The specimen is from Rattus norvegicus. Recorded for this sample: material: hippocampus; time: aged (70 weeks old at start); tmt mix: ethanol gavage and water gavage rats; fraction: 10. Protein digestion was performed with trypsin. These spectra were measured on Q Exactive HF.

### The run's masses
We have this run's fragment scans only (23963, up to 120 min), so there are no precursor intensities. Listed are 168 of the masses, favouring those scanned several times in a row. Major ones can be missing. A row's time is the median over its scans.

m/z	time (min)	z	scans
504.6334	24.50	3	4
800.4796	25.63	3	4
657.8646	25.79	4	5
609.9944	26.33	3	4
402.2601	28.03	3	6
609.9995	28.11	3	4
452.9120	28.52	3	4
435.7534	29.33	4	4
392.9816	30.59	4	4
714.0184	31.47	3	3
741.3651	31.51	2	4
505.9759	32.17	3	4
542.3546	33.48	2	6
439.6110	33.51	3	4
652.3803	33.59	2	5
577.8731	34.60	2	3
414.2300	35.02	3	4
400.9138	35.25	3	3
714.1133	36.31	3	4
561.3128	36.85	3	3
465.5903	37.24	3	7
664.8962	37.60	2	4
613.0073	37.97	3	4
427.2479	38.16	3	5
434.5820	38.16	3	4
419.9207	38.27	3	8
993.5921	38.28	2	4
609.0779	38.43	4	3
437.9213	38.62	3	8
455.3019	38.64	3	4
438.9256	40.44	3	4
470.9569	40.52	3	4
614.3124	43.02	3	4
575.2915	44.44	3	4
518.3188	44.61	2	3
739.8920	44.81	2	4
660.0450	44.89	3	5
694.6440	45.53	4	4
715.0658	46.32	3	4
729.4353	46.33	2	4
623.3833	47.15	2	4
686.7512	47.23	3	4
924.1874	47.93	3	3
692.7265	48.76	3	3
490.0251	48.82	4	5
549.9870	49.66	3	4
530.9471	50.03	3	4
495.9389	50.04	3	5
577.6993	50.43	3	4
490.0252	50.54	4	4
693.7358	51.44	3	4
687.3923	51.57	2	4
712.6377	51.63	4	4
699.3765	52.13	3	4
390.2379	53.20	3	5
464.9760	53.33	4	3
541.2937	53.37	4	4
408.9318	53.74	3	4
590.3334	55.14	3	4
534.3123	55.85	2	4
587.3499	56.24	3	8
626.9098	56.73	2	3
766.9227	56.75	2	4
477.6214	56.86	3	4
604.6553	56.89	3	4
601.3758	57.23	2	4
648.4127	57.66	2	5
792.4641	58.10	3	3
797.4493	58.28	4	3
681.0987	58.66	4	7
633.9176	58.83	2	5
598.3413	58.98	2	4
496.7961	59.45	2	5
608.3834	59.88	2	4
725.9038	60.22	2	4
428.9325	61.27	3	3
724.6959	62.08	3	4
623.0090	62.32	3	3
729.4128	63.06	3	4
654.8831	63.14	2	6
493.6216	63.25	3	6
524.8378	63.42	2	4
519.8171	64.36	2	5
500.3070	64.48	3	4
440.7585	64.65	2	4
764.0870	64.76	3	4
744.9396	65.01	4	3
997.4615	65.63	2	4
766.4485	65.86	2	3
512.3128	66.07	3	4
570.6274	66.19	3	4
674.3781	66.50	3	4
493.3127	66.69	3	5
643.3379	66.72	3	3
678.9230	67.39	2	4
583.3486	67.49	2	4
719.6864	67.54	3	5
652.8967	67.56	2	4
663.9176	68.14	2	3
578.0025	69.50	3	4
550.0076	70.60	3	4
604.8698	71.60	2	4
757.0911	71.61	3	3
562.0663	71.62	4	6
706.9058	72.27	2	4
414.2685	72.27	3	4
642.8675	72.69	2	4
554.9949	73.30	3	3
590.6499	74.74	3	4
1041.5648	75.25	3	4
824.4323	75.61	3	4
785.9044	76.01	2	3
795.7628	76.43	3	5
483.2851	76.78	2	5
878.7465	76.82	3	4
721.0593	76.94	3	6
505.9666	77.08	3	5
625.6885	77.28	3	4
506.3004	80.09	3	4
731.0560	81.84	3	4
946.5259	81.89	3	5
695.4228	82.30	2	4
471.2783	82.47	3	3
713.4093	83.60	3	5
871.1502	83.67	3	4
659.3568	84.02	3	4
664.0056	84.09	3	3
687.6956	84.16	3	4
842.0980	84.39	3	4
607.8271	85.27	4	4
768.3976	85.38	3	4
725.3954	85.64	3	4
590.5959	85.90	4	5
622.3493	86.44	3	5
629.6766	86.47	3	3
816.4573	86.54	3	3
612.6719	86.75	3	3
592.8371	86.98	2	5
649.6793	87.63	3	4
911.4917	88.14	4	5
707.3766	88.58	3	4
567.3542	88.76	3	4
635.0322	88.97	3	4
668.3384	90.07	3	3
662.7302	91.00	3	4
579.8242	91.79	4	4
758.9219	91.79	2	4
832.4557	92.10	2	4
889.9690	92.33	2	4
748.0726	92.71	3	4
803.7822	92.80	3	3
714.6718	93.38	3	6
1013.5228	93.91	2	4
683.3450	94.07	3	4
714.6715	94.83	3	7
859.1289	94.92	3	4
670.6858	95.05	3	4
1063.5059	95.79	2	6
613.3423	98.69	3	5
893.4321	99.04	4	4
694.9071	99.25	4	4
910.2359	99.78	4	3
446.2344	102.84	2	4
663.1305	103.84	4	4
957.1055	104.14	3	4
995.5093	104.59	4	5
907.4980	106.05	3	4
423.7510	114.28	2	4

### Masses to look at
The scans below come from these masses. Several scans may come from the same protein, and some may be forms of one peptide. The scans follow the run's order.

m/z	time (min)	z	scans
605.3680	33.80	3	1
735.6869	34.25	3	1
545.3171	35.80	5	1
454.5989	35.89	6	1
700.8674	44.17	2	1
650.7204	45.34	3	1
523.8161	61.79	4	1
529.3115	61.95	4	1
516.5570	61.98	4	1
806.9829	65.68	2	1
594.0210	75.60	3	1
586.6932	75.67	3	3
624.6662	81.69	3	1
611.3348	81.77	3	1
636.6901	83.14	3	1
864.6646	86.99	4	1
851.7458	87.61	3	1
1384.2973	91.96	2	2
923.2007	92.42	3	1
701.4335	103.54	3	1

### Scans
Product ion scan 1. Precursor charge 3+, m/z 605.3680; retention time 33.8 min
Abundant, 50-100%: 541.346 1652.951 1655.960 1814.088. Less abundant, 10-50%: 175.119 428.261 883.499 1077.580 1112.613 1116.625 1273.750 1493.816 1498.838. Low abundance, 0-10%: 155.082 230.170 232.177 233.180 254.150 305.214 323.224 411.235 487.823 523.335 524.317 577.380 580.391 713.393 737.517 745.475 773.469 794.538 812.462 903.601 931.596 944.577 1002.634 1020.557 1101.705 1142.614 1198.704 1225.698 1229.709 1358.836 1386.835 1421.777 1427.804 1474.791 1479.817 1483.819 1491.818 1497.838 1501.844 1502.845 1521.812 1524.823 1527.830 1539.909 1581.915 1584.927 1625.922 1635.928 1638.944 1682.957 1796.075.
Marked peaks: precursor (1814.088), y5 (541.346), b7 (1273.750), y11 (1077.580), y9 (883.499), y1 (175.119), y4 (428.261), y4-NH3 (411.235), b4 (1002.634), y7 (713.393), b3 (931.596), b8 (1386.835), y8 (812.462), a3 (903.601), y10 (1020.557), b5 (1101.705), b1 (737.517), whole tag (305.214), b2 (794.538), a8 (1358.836), y5-NH3 (524.317), int. PGV (254.150)
Possible peptides: {"[TMTpro]-K[TMTpro]GHAVGDIPGVR": "99%"}
Source protein: Small ribosomal subunit protein uS12 (Rps23, P62268)

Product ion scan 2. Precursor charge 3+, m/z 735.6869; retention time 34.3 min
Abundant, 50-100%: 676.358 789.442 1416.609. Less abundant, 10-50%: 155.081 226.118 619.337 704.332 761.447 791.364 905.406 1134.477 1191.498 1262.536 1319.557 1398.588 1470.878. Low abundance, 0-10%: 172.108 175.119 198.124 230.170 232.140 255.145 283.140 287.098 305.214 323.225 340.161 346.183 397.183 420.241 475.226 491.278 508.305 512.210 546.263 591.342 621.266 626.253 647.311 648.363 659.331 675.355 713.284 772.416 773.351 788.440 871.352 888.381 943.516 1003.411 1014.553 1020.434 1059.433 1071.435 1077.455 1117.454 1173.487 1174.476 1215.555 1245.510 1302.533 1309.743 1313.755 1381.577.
Marked peaks: b4 (676.358), y16 (1416.609), b5 (789.442), y13 (1191.498), a5 (761.447), y9 (905.406), b3 (619.337), y15 (1319.557), y7 (704.332), int. PG (155.081), y8 (791.364), y12 (1134.477), int. PGA (226.118), y16-H2O (1398.588), y14 (1262.536), y11 (1077.455), b1 (420.241), b2 (491.278), y3 (346.183), y5 (546.263), y10 (1020.434), y13-NH3 (1174.476), int. PGAG (283.140), y4 (475.226), y6 (647.311), y9-NH3 (888.381), b7 (943.516), y1 (175.119), y15-NH3 (1302.533), a3 (591.342), y2 (232.140), b8 (1014.553), a4 (648.363), y8-H2O (773.351), int. PGAGG (340.161), y14-NH3 (1245.510), y12-NH3 (1117.454), b5-NH3 (772.416), int. PGAGGG (397.183), whole tag (305.214), int. GDN (287.098), b4-NH3 (659.331), y10-NH3 (1003.411), y13-H2O (1173.487)
Possible peptides: {"[TMTpro]-DAQGLPGAGGGDNSGTAENGR": "99%"}
Source protein: R3H domain containing 2 (R3hdm2, A0A0G2K4E8)

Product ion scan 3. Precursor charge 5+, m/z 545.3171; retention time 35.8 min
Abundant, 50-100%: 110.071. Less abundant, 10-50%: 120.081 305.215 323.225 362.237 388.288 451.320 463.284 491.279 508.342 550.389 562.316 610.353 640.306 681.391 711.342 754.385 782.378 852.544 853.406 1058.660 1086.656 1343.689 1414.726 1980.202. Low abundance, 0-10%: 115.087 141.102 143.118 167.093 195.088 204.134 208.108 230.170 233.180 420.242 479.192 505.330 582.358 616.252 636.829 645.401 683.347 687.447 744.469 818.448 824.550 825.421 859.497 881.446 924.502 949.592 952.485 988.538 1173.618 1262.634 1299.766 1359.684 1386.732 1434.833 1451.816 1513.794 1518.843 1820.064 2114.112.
Marked peaks: immonium H (110.071), b2 (852.544), y1 (451.320), whole tag (305.215), b4 (1086.656), precursor^4+ (681.391), a4 (1058.660), y2 (508.342), y3 (645.401), y5 (859.497), b1 (420.242), b6 (1299.766), b3 (949.592), a2 (824.550)
Possible peptides: {"[TMTpro]-DK[TMTpro]PHVNVGTIGHVDHGK[TMTpro]": "98%"}
Source protein: Elongation factor Tu, mitochondrial (Tufm, P85834)

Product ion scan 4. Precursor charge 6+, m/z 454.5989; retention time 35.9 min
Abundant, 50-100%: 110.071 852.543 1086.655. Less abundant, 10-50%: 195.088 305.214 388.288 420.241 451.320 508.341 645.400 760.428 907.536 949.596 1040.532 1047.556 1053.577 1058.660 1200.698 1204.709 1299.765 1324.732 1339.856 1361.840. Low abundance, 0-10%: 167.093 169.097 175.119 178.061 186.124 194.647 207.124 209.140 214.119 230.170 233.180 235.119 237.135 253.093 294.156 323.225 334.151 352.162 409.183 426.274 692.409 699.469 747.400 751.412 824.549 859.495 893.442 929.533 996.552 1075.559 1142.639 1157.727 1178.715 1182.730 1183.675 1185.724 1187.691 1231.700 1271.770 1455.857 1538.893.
Same neutral mass as scan 3, at another charge and at about the same time. Recurring here: scan 3's b2, b3, b4, b6, y1, y2, y3 and y5.
Marked peaks: immonium H (110.071), b2 (852.543), b4 (1086.655), b6 (1299.765), a4 (1058.660), y2 (508.341), whole tag (305.214), y1 (451.320), y3 (645.400), int. GH (195.088), b3 (949.596), y4 (760.428), y7 (1053.577), b1 (420.241), y10 (1324.732), int. VN-CO (186.124), a2 (824.549), y5 (859.495), b8 (1455.857), int. VN (214.119), b9-H2O (1538.893), int. GHVD (409.183), b5 (1185.724), int. HV-CO (209.140), int. GH-CO (167.093), int. PH-CO (207.124), y6 (996.552), int. HV (237.135), int. HVD (352.162), a5 (1157.727), a6 (1271.770), int. GHV (294.156), int. PH (235.119), int. DH (253.093)
Possible peptides: {"[TMTpro]-DK[TMTpro]PHVNVGTIGHVDHGK[TMTpro]": "99%"}
Source protein: Elongation factor Tu, mitochondrial (Tufm, P85834)

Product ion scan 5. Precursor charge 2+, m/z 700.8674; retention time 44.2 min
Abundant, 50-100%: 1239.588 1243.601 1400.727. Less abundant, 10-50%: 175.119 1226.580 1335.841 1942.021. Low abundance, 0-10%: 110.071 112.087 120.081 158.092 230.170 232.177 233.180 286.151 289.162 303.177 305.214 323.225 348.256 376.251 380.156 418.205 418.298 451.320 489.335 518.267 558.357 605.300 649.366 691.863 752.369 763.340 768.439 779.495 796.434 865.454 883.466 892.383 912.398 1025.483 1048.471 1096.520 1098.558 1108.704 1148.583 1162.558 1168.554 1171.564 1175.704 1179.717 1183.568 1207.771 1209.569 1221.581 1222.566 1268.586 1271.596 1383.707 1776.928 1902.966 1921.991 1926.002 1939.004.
Marked peaks: precursor (1400.727), y1 (175.119), y8 (1025.483), b1 (376.251), b3 (649.366), y7 (912.398), b4 (796.434), b2 (489.335), whole tag (305.214), b5 (883.466), y6 (752.369), immonium F (120.081), a1 (348.256), y2-NH3 (286.151), y1-NH3 (158.092), y5 (605.300), b7 (1098.558), precursor-H2O^2+ (691.863), y4 (518.267), a4 (768.439), y2 (303.177), b5-H2O (865.454), immonium R-NH3 (112.087)
Possible peptides: {"[TMTpro]-ALC[Carbamidomethyl]FSSQQR": "99%"}
Source protein: Islet cell autoantigen 1 (Ica1, Q63054)

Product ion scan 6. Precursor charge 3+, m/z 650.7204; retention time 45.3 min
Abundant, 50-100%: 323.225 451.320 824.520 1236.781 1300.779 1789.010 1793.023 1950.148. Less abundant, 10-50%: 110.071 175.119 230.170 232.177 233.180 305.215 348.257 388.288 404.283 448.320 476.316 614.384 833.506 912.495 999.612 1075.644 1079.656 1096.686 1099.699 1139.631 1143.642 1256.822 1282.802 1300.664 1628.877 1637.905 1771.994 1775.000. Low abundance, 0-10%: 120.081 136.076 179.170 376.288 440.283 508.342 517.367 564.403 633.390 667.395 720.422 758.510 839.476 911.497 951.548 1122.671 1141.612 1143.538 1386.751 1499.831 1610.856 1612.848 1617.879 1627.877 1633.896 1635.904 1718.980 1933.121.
Marked peaks: precursor (1950.148), y1 (451.320), whole tag (305.215), b3 (999.612), immonium F (120.081), y2 (564.403), y6 (951.548), b7 (1386.751), b8 (1499.831)
Possible peptides: {"[TMTpro]-FK[TMTpro]DNGESIK[TMTpro]": "90%"}
Source protein: A-kinase anchor protein 6 (Akap6, Q9WVC7)

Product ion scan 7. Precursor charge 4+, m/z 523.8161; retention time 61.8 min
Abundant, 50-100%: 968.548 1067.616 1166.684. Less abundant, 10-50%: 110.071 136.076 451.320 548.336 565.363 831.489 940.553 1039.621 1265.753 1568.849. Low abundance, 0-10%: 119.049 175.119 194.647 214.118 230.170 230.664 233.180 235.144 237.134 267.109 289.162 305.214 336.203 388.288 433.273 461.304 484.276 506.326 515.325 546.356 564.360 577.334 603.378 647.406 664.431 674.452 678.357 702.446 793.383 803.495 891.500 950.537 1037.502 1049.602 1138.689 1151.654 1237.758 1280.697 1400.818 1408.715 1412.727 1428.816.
Marked peaks: b6 (968.548), b7 (1067.616), b8 (1166.684), y2 (565.363), immonium Y (136.076), b5 (831.489), b9 (1265.753), immonium H (110.071), y1 (451.320), a6 (940.553), a7 (1039.621), y2-NH3 (548.336), b4 (702.446), whole tag (305.214), a8 (1138.689), a9 (1237.758), b3 (603.378), y3 (664.431), y3-NH3 (647.406), b1 (433.273), b10 (1428.816), b2 (546.356), b6-H2O (950.537), a10 (1400.818), b7-H2O (1049.602), int. EH (267.109), int. HVV (336.203), a4 (674.452), a5 (803.495), int. HV (237.134), int. VN (214.118)
Possible peptides: {"[TMTpro]-QIGVEHVVVYVNK[TMTpro]": "99%"}
Source protein: Elongation factor Tu, mitochondrial (Tufm, P85834)
Probably co-isolated: [TMTpro]-RAPFDLFENR [z=3] - y1 (175.119), y2 (289.162), y5 (678.357), y6 (793.383), b5 (891.500), y8 (1037.502), b7 (1151.654), b8 (1280.697)

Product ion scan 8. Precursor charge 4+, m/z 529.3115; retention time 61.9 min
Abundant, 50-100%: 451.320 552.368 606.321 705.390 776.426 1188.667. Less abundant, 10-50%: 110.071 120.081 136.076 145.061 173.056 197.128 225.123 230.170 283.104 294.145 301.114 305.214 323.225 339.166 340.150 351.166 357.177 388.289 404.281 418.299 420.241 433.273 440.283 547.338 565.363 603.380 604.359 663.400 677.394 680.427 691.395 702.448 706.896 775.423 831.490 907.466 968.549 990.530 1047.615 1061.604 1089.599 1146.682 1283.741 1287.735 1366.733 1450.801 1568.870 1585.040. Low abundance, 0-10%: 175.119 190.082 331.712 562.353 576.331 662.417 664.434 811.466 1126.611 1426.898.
Marked peaks: no ion series assigned
Possible peptides: no reliable match

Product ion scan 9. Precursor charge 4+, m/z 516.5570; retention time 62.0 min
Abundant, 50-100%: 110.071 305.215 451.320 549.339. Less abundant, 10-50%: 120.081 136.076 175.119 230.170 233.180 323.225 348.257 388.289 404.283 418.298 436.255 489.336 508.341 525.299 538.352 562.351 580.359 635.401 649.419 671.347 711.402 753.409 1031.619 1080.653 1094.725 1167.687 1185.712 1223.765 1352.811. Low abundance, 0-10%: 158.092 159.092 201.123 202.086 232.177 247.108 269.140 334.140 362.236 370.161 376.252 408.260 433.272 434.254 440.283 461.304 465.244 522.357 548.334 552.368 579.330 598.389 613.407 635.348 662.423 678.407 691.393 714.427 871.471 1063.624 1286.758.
Marked peaks: y1 (451.320), whole tag (305.215), b2 (549.339), b1 (436.255), b4 (1094.725), y2 (580.359), y2-H2O (562.351), b5 (1223.765), y3 (711.402), b6 (1352.811), b3 (662.423), a1 (408.260), int. K[TMTpro]EE (691.393)
Possible peptides: {"[TMTpro]-MILK[TMTpro]EEMEK[TMTpro]": "99%"}
Source protein: Dematin actin binding protein (Dmtn, A0A8I6AT61)

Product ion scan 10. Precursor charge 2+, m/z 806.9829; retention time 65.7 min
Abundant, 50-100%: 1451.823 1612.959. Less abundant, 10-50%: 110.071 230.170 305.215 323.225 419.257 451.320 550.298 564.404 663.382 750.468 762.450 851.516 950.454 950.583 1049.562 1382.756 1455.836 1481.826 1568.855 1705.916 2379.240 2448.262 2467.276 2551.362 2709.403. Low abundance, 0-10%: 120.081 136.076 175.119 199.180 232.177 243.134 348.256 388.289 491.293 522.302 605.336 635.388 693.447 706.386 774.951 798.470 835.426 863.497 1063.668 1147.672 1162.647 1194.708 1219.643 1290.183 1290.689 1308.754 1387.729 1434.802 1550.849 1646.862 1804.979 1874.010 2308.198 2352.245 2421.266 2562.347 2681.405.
Marked peaks: precursor (1612.959), y1 (451.320), y5 (851.516), b3 (663.382), b4 (762.450), b7 (1049.562), whole tag (305.215), b2 (550.298), y6 (950.583), y4 (750.468), y2 (564.404), b1 (419.257), b8 (1162.647), b5 (863.497), y7 (1063.668), a3 (635.388), a2 (522.302), precursor-NH3^2+ (798.470), y8 (1194.708), y3 (693.447)
Possible peptides: {"[TMTpro]-NMLVTGEIK[TMTpro]": "99%"}
Source protein: Interleukin-1 receptor accessory protein-like 1 (Il1rapl1, P59824)

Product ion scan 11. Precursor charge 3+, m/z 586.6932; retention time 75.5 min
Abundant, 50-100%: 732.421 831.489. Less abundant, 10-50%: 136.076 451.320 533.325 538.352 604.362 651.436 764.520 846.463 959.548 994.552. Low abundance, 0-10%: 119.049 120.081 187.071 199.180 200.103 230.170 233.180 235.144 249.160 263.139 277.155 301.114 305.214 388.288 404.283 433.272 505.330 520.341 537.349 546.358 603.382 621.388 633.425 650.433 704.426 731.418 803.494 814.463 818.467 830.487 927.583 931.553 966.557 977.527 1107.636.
Marked peaks: b4 (732.421), b5 (831.489), y2 (538.352), immonium Y (136.076), y3 (651.436), b3 (604.362), b6 (994.552), y1 (451.320), b2 (533.325), y4 (764.520), b1 (404.283), a4 (704.426), int. YI-CO (249.160), y5 (927.583), a5 (803.494), whole tag (305.214), int. AQ (200.103), a6 (966.557), y3-H2O (633.425), int. YI (277.155), b5-NH3 (814.463), b7 (1107.636), int. VY-CO (235.144), a2 (505.330), int. VY (263.139), y2-H2O (520.341), b6-NH3 (977.527)
Possible peptides: {"[TMTpro]-VEAQVYILSK[TMTpro]": "99%"}
Source protein: Elongation factor Tu, mitochondrial (Tufm, P85834)

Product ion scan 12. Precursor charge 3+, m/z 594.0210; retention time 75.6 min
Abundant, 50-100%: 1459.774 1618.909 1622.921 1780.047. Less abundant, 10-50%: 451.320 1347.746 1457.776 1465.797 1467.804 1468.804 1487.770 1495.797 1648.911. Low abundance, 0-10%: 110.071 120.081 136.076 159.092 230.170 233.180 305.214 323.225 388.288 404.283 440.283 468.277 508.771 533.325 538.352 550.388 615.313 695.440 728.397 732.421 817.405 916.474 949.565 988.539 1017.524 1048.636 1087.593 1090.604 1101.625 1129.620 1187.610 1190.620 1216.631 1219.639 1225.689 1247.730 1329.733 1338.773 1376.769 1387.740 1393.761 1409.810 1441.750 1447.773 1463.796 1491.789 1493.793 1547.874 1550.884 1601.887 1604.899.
Marked peaks: no ion series assigned
Possible peptides: unidentified

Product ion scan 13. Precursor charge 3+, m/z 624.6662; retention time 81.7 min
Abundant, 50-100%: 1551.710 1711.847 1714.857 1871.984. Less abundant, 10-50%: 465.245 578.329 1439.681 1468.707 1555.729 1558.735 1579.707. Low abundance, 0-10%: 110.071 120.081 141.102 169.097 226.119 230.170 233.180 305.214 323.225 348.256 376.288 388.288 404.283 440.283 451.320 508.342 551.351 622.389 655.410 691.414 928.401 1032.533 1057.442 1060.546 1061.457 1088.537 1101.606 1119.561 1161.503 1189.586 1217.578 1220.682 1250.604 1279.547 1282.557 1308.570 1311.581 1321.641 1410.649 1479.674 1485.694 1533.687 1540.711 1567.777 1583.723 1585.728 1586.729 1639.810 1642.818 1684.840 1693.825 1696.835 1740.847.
Marked peaks: precursor (1871.984), y10 (1468.707), b1 (404.283), whole tag (305.214), immonium F (120.081), y1 (451.320), a1 (376.288), b3 (622.389), a7 (1060.546), y7 (1119.561), y6 (1032.533), a8 (1189.586), y3 (655.410), y9 (1321.641), b7 (1088.537), y8 (1250.604), b8 (1217.578), b2 (551.351), y2 (508.342)
Possible peptides: {"[TMTpro]-VFAMSPEEFGK[TMTpro] plus a sodium ion in place of a proton (+21.982 Da), site not determined": "40%"}
Source protein: Dematin actin binding protein (Dmtn, A0A8I6AT61), if the peptide is right

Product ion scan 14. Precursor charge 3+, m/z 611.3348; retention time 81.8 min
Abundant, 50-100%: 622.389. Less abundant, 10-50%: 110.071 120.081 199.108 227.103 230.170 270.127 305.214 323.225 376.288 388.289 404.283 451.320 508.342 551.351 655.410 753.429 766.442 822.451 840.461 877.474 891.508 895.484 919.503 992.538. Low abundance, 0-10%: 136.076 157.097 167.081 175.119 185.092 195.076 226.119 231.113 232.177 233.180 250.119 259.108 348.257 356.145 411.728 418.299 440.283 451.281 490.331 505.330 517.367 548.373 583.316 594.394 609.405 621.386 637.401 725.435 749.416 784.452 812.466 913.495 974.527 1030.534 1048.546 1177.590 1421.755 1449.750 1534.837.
Marked peaks: b3 (622.389), b2 (551.351), immonium F (120.081), b4 (753.429), y2 (508.342), b1 (404.283), b5 (840.461), whole tag (305.214), y4-H2O (766.442), y1 (451.320), y6 (992.538), y5 (895.484), b5-H2O (822.451), y3 (655.410), y5-H2O (877.474), b6-H2O (919.503), a1 (376.288), int. SP-H2O (167.081), b7 (1048.546), y6-H2O (974.527), a4 (725.435), int. SP (185.092), y4 (784.452), a3 (594.394), y2-H2O (490.331), y3-H2O (637.401), a5 (812.466), b7-H2O (1030.534), int. SP-CO (157.097), b8 (1177.590)
Possible peptides: {"[TMTpro]-VFAMSPE[Dehydrated]EFGK[TMTpro]": "85%"}
Source protein: Dematin actin binding protein (Dmtn, A0A8I6AT61)

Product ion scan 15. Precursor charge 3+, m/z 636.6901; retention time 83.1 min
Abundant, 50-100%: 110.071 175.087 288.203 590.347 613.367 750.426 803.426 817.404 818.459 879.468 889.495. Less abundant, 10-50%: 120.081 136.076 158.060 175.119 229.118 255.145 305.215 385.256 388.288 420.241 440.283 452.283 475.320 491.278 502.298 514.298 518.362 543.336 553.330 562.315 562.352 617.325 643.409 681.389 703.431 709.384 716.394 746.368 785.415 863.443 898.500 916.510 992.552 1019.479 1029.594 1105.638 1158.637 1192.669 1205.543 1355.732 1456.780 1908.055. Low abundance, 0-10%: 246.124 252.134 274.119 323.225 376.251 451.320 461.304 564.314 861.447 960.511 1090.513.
Marked peaks: y6 (750.426), b4 (803.426), immonium H (110.071), y5 (613.367), y7 (879.468), b4-H2O (785.415), b5 (916.510), y8 (992.552), y4 (514.298), immonium F (120.081), b3 (716.394), b2 (553.330), b7 (1158.637), b6 (1029.594), immonium Y (136.076), y1 (175.119), y10 (1192.669), whole tag (305.215), int. VE (229.118), y3 (385.256), b5-H2O (898.500), b1 (452.283), y2-NH3 (255.145), y12 (1456.780), y9 (1105.638), precursor (1908.055), y11 (1355.732)
Possible peptides: {"[TMTpro]-FTYSLLEHVELPR": "99%"}
Source protein: Dematin actin binding protein (Dmtn, A0A8I6AT61)

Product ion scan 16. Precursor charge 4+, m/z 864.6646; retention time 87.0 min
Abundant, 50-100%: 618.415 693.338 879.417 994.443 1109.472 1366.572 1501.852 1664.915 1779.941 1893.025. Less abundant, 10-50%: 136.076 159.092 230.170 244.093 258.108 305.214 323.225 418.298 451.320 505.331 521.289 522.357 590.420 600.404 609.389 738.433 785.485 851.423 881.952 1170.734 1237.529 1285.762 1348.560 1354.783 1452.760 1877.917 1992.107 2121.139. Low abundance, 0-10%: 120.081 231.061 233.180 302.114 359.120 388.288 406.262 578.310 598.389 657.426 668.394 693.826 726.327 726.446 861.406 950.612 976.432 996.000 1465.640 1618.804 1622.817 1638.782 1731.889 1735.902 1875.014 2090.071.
Marked peaks: b4 (693.338), y11-H3PO4 (1893.025), y10-H3PO4 (1779.941), b9 (1366.572), y8-H3PO4 (1501.852), y9-H3PO4 (1664.915), b5 (879.417), b6 (994.443), b7 (1109.472), y1 (451.320), immonium W (159.092), y12-H3PO4 (1992.107), y2-NH3 (505.331), y5 (1170.734), y7-H3PO4 (1354.783), y3 (609.389), b8 (1237.529), immonium Y (136.076), y10 (1877.917), y2 (522.357), y4 (738.433), y7 (1452.760), b2 (521.289), whole tag (305.214), int. DQ (244.093), int. QE (258.108), y6 (1285.762), y13-H3PO4 (2121.139), b9-H2O (1348.560), y9^2+ (881.952), a5 (851.423), y11^2+ (996.000), immonium F (120.081), b1 (406.262), b3 (578.310), int. DW (302.114), b10 (1465.640), int. DDQ (359.120), b5-H2O (861.406), b6-H2O (976.432), y12 (2090.071), int. DD (231.061)
Possible peptides: {"[TMTpro]-TDGDWDDQEVLDYFS[Phospho]DK[TMTpro]ESAK[TMTpro]": "99%"}
Source protein: Mitochondrial fission regulator (Q7TP73)

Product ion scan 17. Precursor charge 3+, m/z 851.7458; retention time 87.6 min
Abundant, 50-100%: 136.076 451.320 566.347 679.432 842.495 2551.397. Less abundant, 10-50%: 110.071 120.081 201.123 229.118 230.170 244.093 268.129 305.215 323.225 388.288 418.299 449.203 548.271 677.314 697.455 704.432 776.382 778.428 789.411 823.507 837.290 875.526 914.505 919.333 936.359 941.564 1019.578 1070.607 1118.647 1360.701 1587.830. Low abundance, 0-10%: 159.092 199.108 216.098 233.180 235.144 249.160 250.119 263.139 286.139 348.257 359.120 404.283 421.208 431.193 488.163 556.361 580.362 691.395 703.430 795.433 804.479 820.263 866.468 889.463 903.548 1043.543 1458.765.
Marked peaks: y2 (566.347), immonium Y (136.076), y1 (451.320), y3 (679.432), y4 (842.495), b8 (936.359), int. PTSYVE (677.314), b7 (837.290), y6 (1070.607), whole tag (305.215), y5 (941.564), b2 (244.093), int. VE (229.118), int. PTSYV (548.271), int. PTS-H2O (268.129), int. EGYV (449.203), b8-NH3 (919.333), int. VE-CO (201.123), int. YV (263.139), int. YV-CO (235.144), int. PT (199.108), int. PTS (286.139), b7-NH3 (820.263), b4 (488.163), b3 (359.120), a2 (216.098)
Possible peptides: {"NEDEEGYVPTSYVEVYLDK[TMTpro]": "99%"}
Source protein: Formin-binding protein 1 (Fnbp1, Q8R511)

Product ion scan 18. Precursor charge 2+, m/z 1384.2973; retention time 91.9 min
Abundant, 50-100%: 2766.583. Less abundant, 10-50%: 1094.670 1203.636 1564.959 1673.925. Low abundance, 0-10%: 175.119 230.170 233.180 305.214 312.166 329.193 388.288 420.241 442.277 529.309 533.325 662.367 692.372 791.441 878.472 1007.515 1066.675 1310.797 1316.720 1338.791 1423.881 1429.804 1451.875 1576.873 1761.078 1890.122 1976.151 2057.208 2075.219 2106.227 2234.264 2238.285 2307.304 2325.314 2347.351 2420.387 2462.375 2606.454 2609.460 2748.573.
Marked peaks: y15 (1673.925), y11 (1203.636), b4 (1094.670), b8 (1564.959), y3 (329.193), y16 (2106.227), y12 (1316.720), b7 (1451.875), y8 (878.472), b1 (420.241), b3 (662.367), a4 (1066.675), b6 (1338.791), y13 (1429.804), y6 (692.372), whole tag (305.214), y5 (529.309), y9 (1007.515), y3-NH3 (312.166), b2 (533.325), y1 (175.119), y14 (1576.873), b11 (1890.122), a7 (1423.881), y4 (442.277), b10 (1761.078), a6 (1310.797), y7 (791.441)
Possible peptides: {"[TMTpro]-DLEK[TMTpro]PFLLPVESVYSIPGR": "99%"}
Source protein: Elongation factor Tu, mitochondrial (Tufm, P85834)

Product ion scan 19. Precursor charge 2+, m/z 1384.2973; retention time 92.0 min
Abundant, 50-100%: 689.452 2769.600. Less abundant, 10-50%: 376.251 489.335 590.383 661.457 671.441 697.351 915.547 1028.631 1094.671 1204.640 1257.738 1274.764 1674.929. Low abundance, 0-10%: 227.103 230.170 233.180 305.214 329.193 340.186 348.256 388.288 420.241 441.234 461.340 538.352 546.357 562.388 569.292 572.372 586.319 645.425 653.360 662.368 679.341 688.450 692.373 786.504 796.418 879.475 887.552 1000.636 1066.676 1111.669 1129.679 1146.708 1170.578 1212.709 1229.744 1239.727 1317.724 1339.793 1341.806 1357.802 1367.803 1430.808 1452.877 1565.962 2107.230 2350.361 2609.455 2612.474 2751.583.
Same precursor as scan 18 and at about the same time. Recurring here: that scan's b1, b3, b4, y3 and y6.
Marked peaks: b4 (1094.671), y3 (329.193), b1 (420.241), whole tag (305.214), a4 (1066.676), b3 (662.368), y6 (692.373)
Possible peptides: {"[TMTpro]-DLEK[TMTpro]PFLLPVESVYSIPGR": "90%"}
Source protein: Elongation factor Tu, mitochondrial (Tufm, P85834)

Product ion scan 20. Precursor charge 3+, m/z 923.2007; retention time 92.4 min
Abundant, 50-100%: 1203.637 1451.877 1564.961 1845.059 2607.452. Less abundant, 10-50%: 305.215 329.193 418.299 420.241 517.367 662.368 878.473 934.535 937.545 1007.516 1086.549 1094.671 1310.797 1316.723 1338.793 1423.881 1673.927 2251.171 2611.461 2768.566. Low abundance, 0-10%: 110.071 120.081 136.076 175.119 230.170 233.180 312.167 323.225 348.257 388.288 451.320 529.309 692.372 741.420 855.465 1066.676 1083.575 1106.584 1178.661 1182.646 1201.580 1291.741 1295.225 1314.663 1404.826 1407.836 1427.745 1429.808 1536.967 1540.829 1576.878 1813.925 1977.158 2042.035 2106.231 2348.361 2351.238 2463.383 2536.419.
The same neutral mass as scan 18, in a different charge state. Recurring here: scan 18's y8, y9, y11, y12, y13, y14, y15 and y16.
Marked peaks: y11 (1203.637), b8 (1564.961), b7 (1451.877), y15 (1673.927), b4 (1094.671), b6 (1338.793), y12 (1316.723), a7 (1423.881), y8 (878.473), y3 (329.193), y9 (1007.516), b1 (420.241), b3 (662.368), a6 (1310.797), whole tag (305.215), y18 (2348.361), y13 (1429.808), immonium F (120.081), y6 (692.372), immonium Y (136.076), y1 (175.119), y16 (2106.231), a8 (1536.967), y10 (1106.584), a4 (1066.676), y3-NH3 (312.167), y5 (529.309), y14 (1576.878), b12 (1977.158)
Possible peptides: {"[TMTpro]-DLEK[TMTpro]PFLLPVESVYSIPGR": "99%"}
Source protein: Elongation factor Tu, mitochondrial (Tufm, P85834)

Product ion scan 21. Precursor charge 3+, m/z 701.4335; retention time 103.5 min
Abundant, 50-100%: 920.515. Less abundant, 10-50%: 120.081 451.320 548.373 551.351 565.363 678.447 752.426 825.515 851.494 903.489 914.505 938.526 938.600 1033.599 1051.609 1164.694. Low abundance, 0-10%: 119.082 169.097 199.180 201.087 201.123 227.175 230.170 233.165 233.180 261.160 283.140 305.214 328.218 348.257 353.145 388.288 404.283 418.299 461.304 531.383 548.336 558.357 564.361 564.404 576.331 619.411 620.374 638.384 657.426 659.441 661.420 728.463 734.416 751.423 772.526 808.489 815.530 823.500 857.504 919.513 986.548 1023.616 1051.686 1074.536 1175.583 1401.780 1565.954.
Marked peaks: b6-H2O (920.515), b6 (938.526), y2 (565.363), b4 (752.426), b7-H2O (1033.599), y3 (678.447), y1 (451.320), y4 (825.515), b5 (851.494), b7 (1051.609), immonium F (120.081), b2 (551.351), b8 (1164.694), y5 (938.600), b3 (638.384), b1 (404.283), whole tag (305.214), b4-H2O (734.416), int. II-CO (199.180), int. LF-CO (233.165), int. II (227.175), y2-NH3 (548.336), int. LF (261.160), a5 (823.500), y4-NH3 (808.489), y3-NH3 (661.420), y6 (1051.686), int. SI (201.123), b3-H2O (620.374), a7 (1023.616)
Possible peptides: {"[TMTpro]-VFSNVSIILFLNK[TMTpro]": "99%"}
Source protein: Guanine nucleotide-binding protein subunit alpha-13 (Gna13, Q6Q7Y5)

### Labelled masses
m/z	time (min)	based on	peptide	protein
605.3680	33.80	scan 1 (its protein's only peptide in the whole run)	[TMTpro]-K[TMTpro]GHAVGDIPGVR	Rps23 (rests on one peptide)
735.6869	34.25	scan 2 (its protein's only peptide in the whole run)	[TMTpro]-DAQGLPGAGGGDNSGTAENGR	R3hdm2 (rests on one peptide)
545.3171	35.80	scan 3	[TMTpro]-DK[TMTpro]PHVNVGTIGHVDHGK[TMTpro]	Tufm
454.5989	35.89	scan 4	[TMTpro]-DK[TMTpro]PHVNVGTIGHVDHGK[TMTpro]	Tufm
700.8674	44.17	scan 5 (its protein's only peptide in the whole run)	[TMTpro]-ALC[Carbamidomethyl]FSSQQR	Ica1 (rests on one peptide)
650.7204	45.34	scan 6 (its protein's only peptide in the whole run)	[TMTpro]-FK[TMTpro]DNGESIK[TMTpro]	Akap6 (rests on one peptide)
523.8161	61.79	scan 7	[TMTpro]-QIGVEHVVVYVNK[TMTpro]	Tufm
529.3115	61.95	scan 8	unknown	-
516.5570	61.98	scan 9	[TMTpro]-MILK[TMTpro]EEMEK[TMTpro]	Dmtn
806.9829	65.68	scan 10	[TMTpro]-NMLVTGEIK[TMTpro]	Il1rapl1
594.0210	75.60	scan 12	unknown	-
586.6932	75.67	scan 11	[TMTpro]-VEAQVYILSK[TMTpro]	Tufm
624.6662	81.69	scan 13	[TMTpro]-VFAMSPEEFGK[TMTpro] with a sodium ion in place of a proton (+21.982 Da) (unlocalised) (only a guess)	Dmtn, if the peptide is right
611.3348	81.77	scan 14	[TMTpro]-VFAMSPE[Dehydrated]EFGK[TMTpro]	Dmtn
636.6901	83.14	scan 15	[TMTpro]-FTYSLLEHVELPR	Dmtn
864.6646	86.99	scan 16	[TMTpro]-TDGDWDDQEVLDYFS[Phospho]DK[TMTpro]ESAK[TMTpro]	Mitochondrial fission regulator (Q7TP73)
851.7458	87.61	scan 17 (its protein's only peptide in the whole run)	NEDEEGYVPTSYVEVYLDK[TMTpro]	Fnbp1 (rests on one peptide)
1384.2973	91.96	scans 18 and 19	[TMTpro]-DLEK[TMTpro]PFLLPVESVYSIPGR	Tufm
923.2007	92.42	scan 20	[TMTpro]-DLEK[TMTpro]PFLLPVESVYSIPGR	Tufm
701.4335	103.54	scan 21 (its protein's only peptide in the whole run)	[TMTpro]-VFSNVSIILFLNK[TMTpro]	Gna13 (rests on one peptide)

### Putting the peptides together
- Scans 3, 4, 7, 11, 18, 19 and 20: 4 peptides of Elongation factor Tu, mitochondrial (Tufm, P85834). These scans cover residues 54-70, 170-182, 253-271 and 352-361 of its 452 residues.
- Scans 9, 14 and 15: 3 peptides of Dematin actin binding protein (Dmtn, A0A8I6AT61). These scans cover residues 68-80, 251-259 and 379-389 of its 405 residues. Scan 13 may belong here too.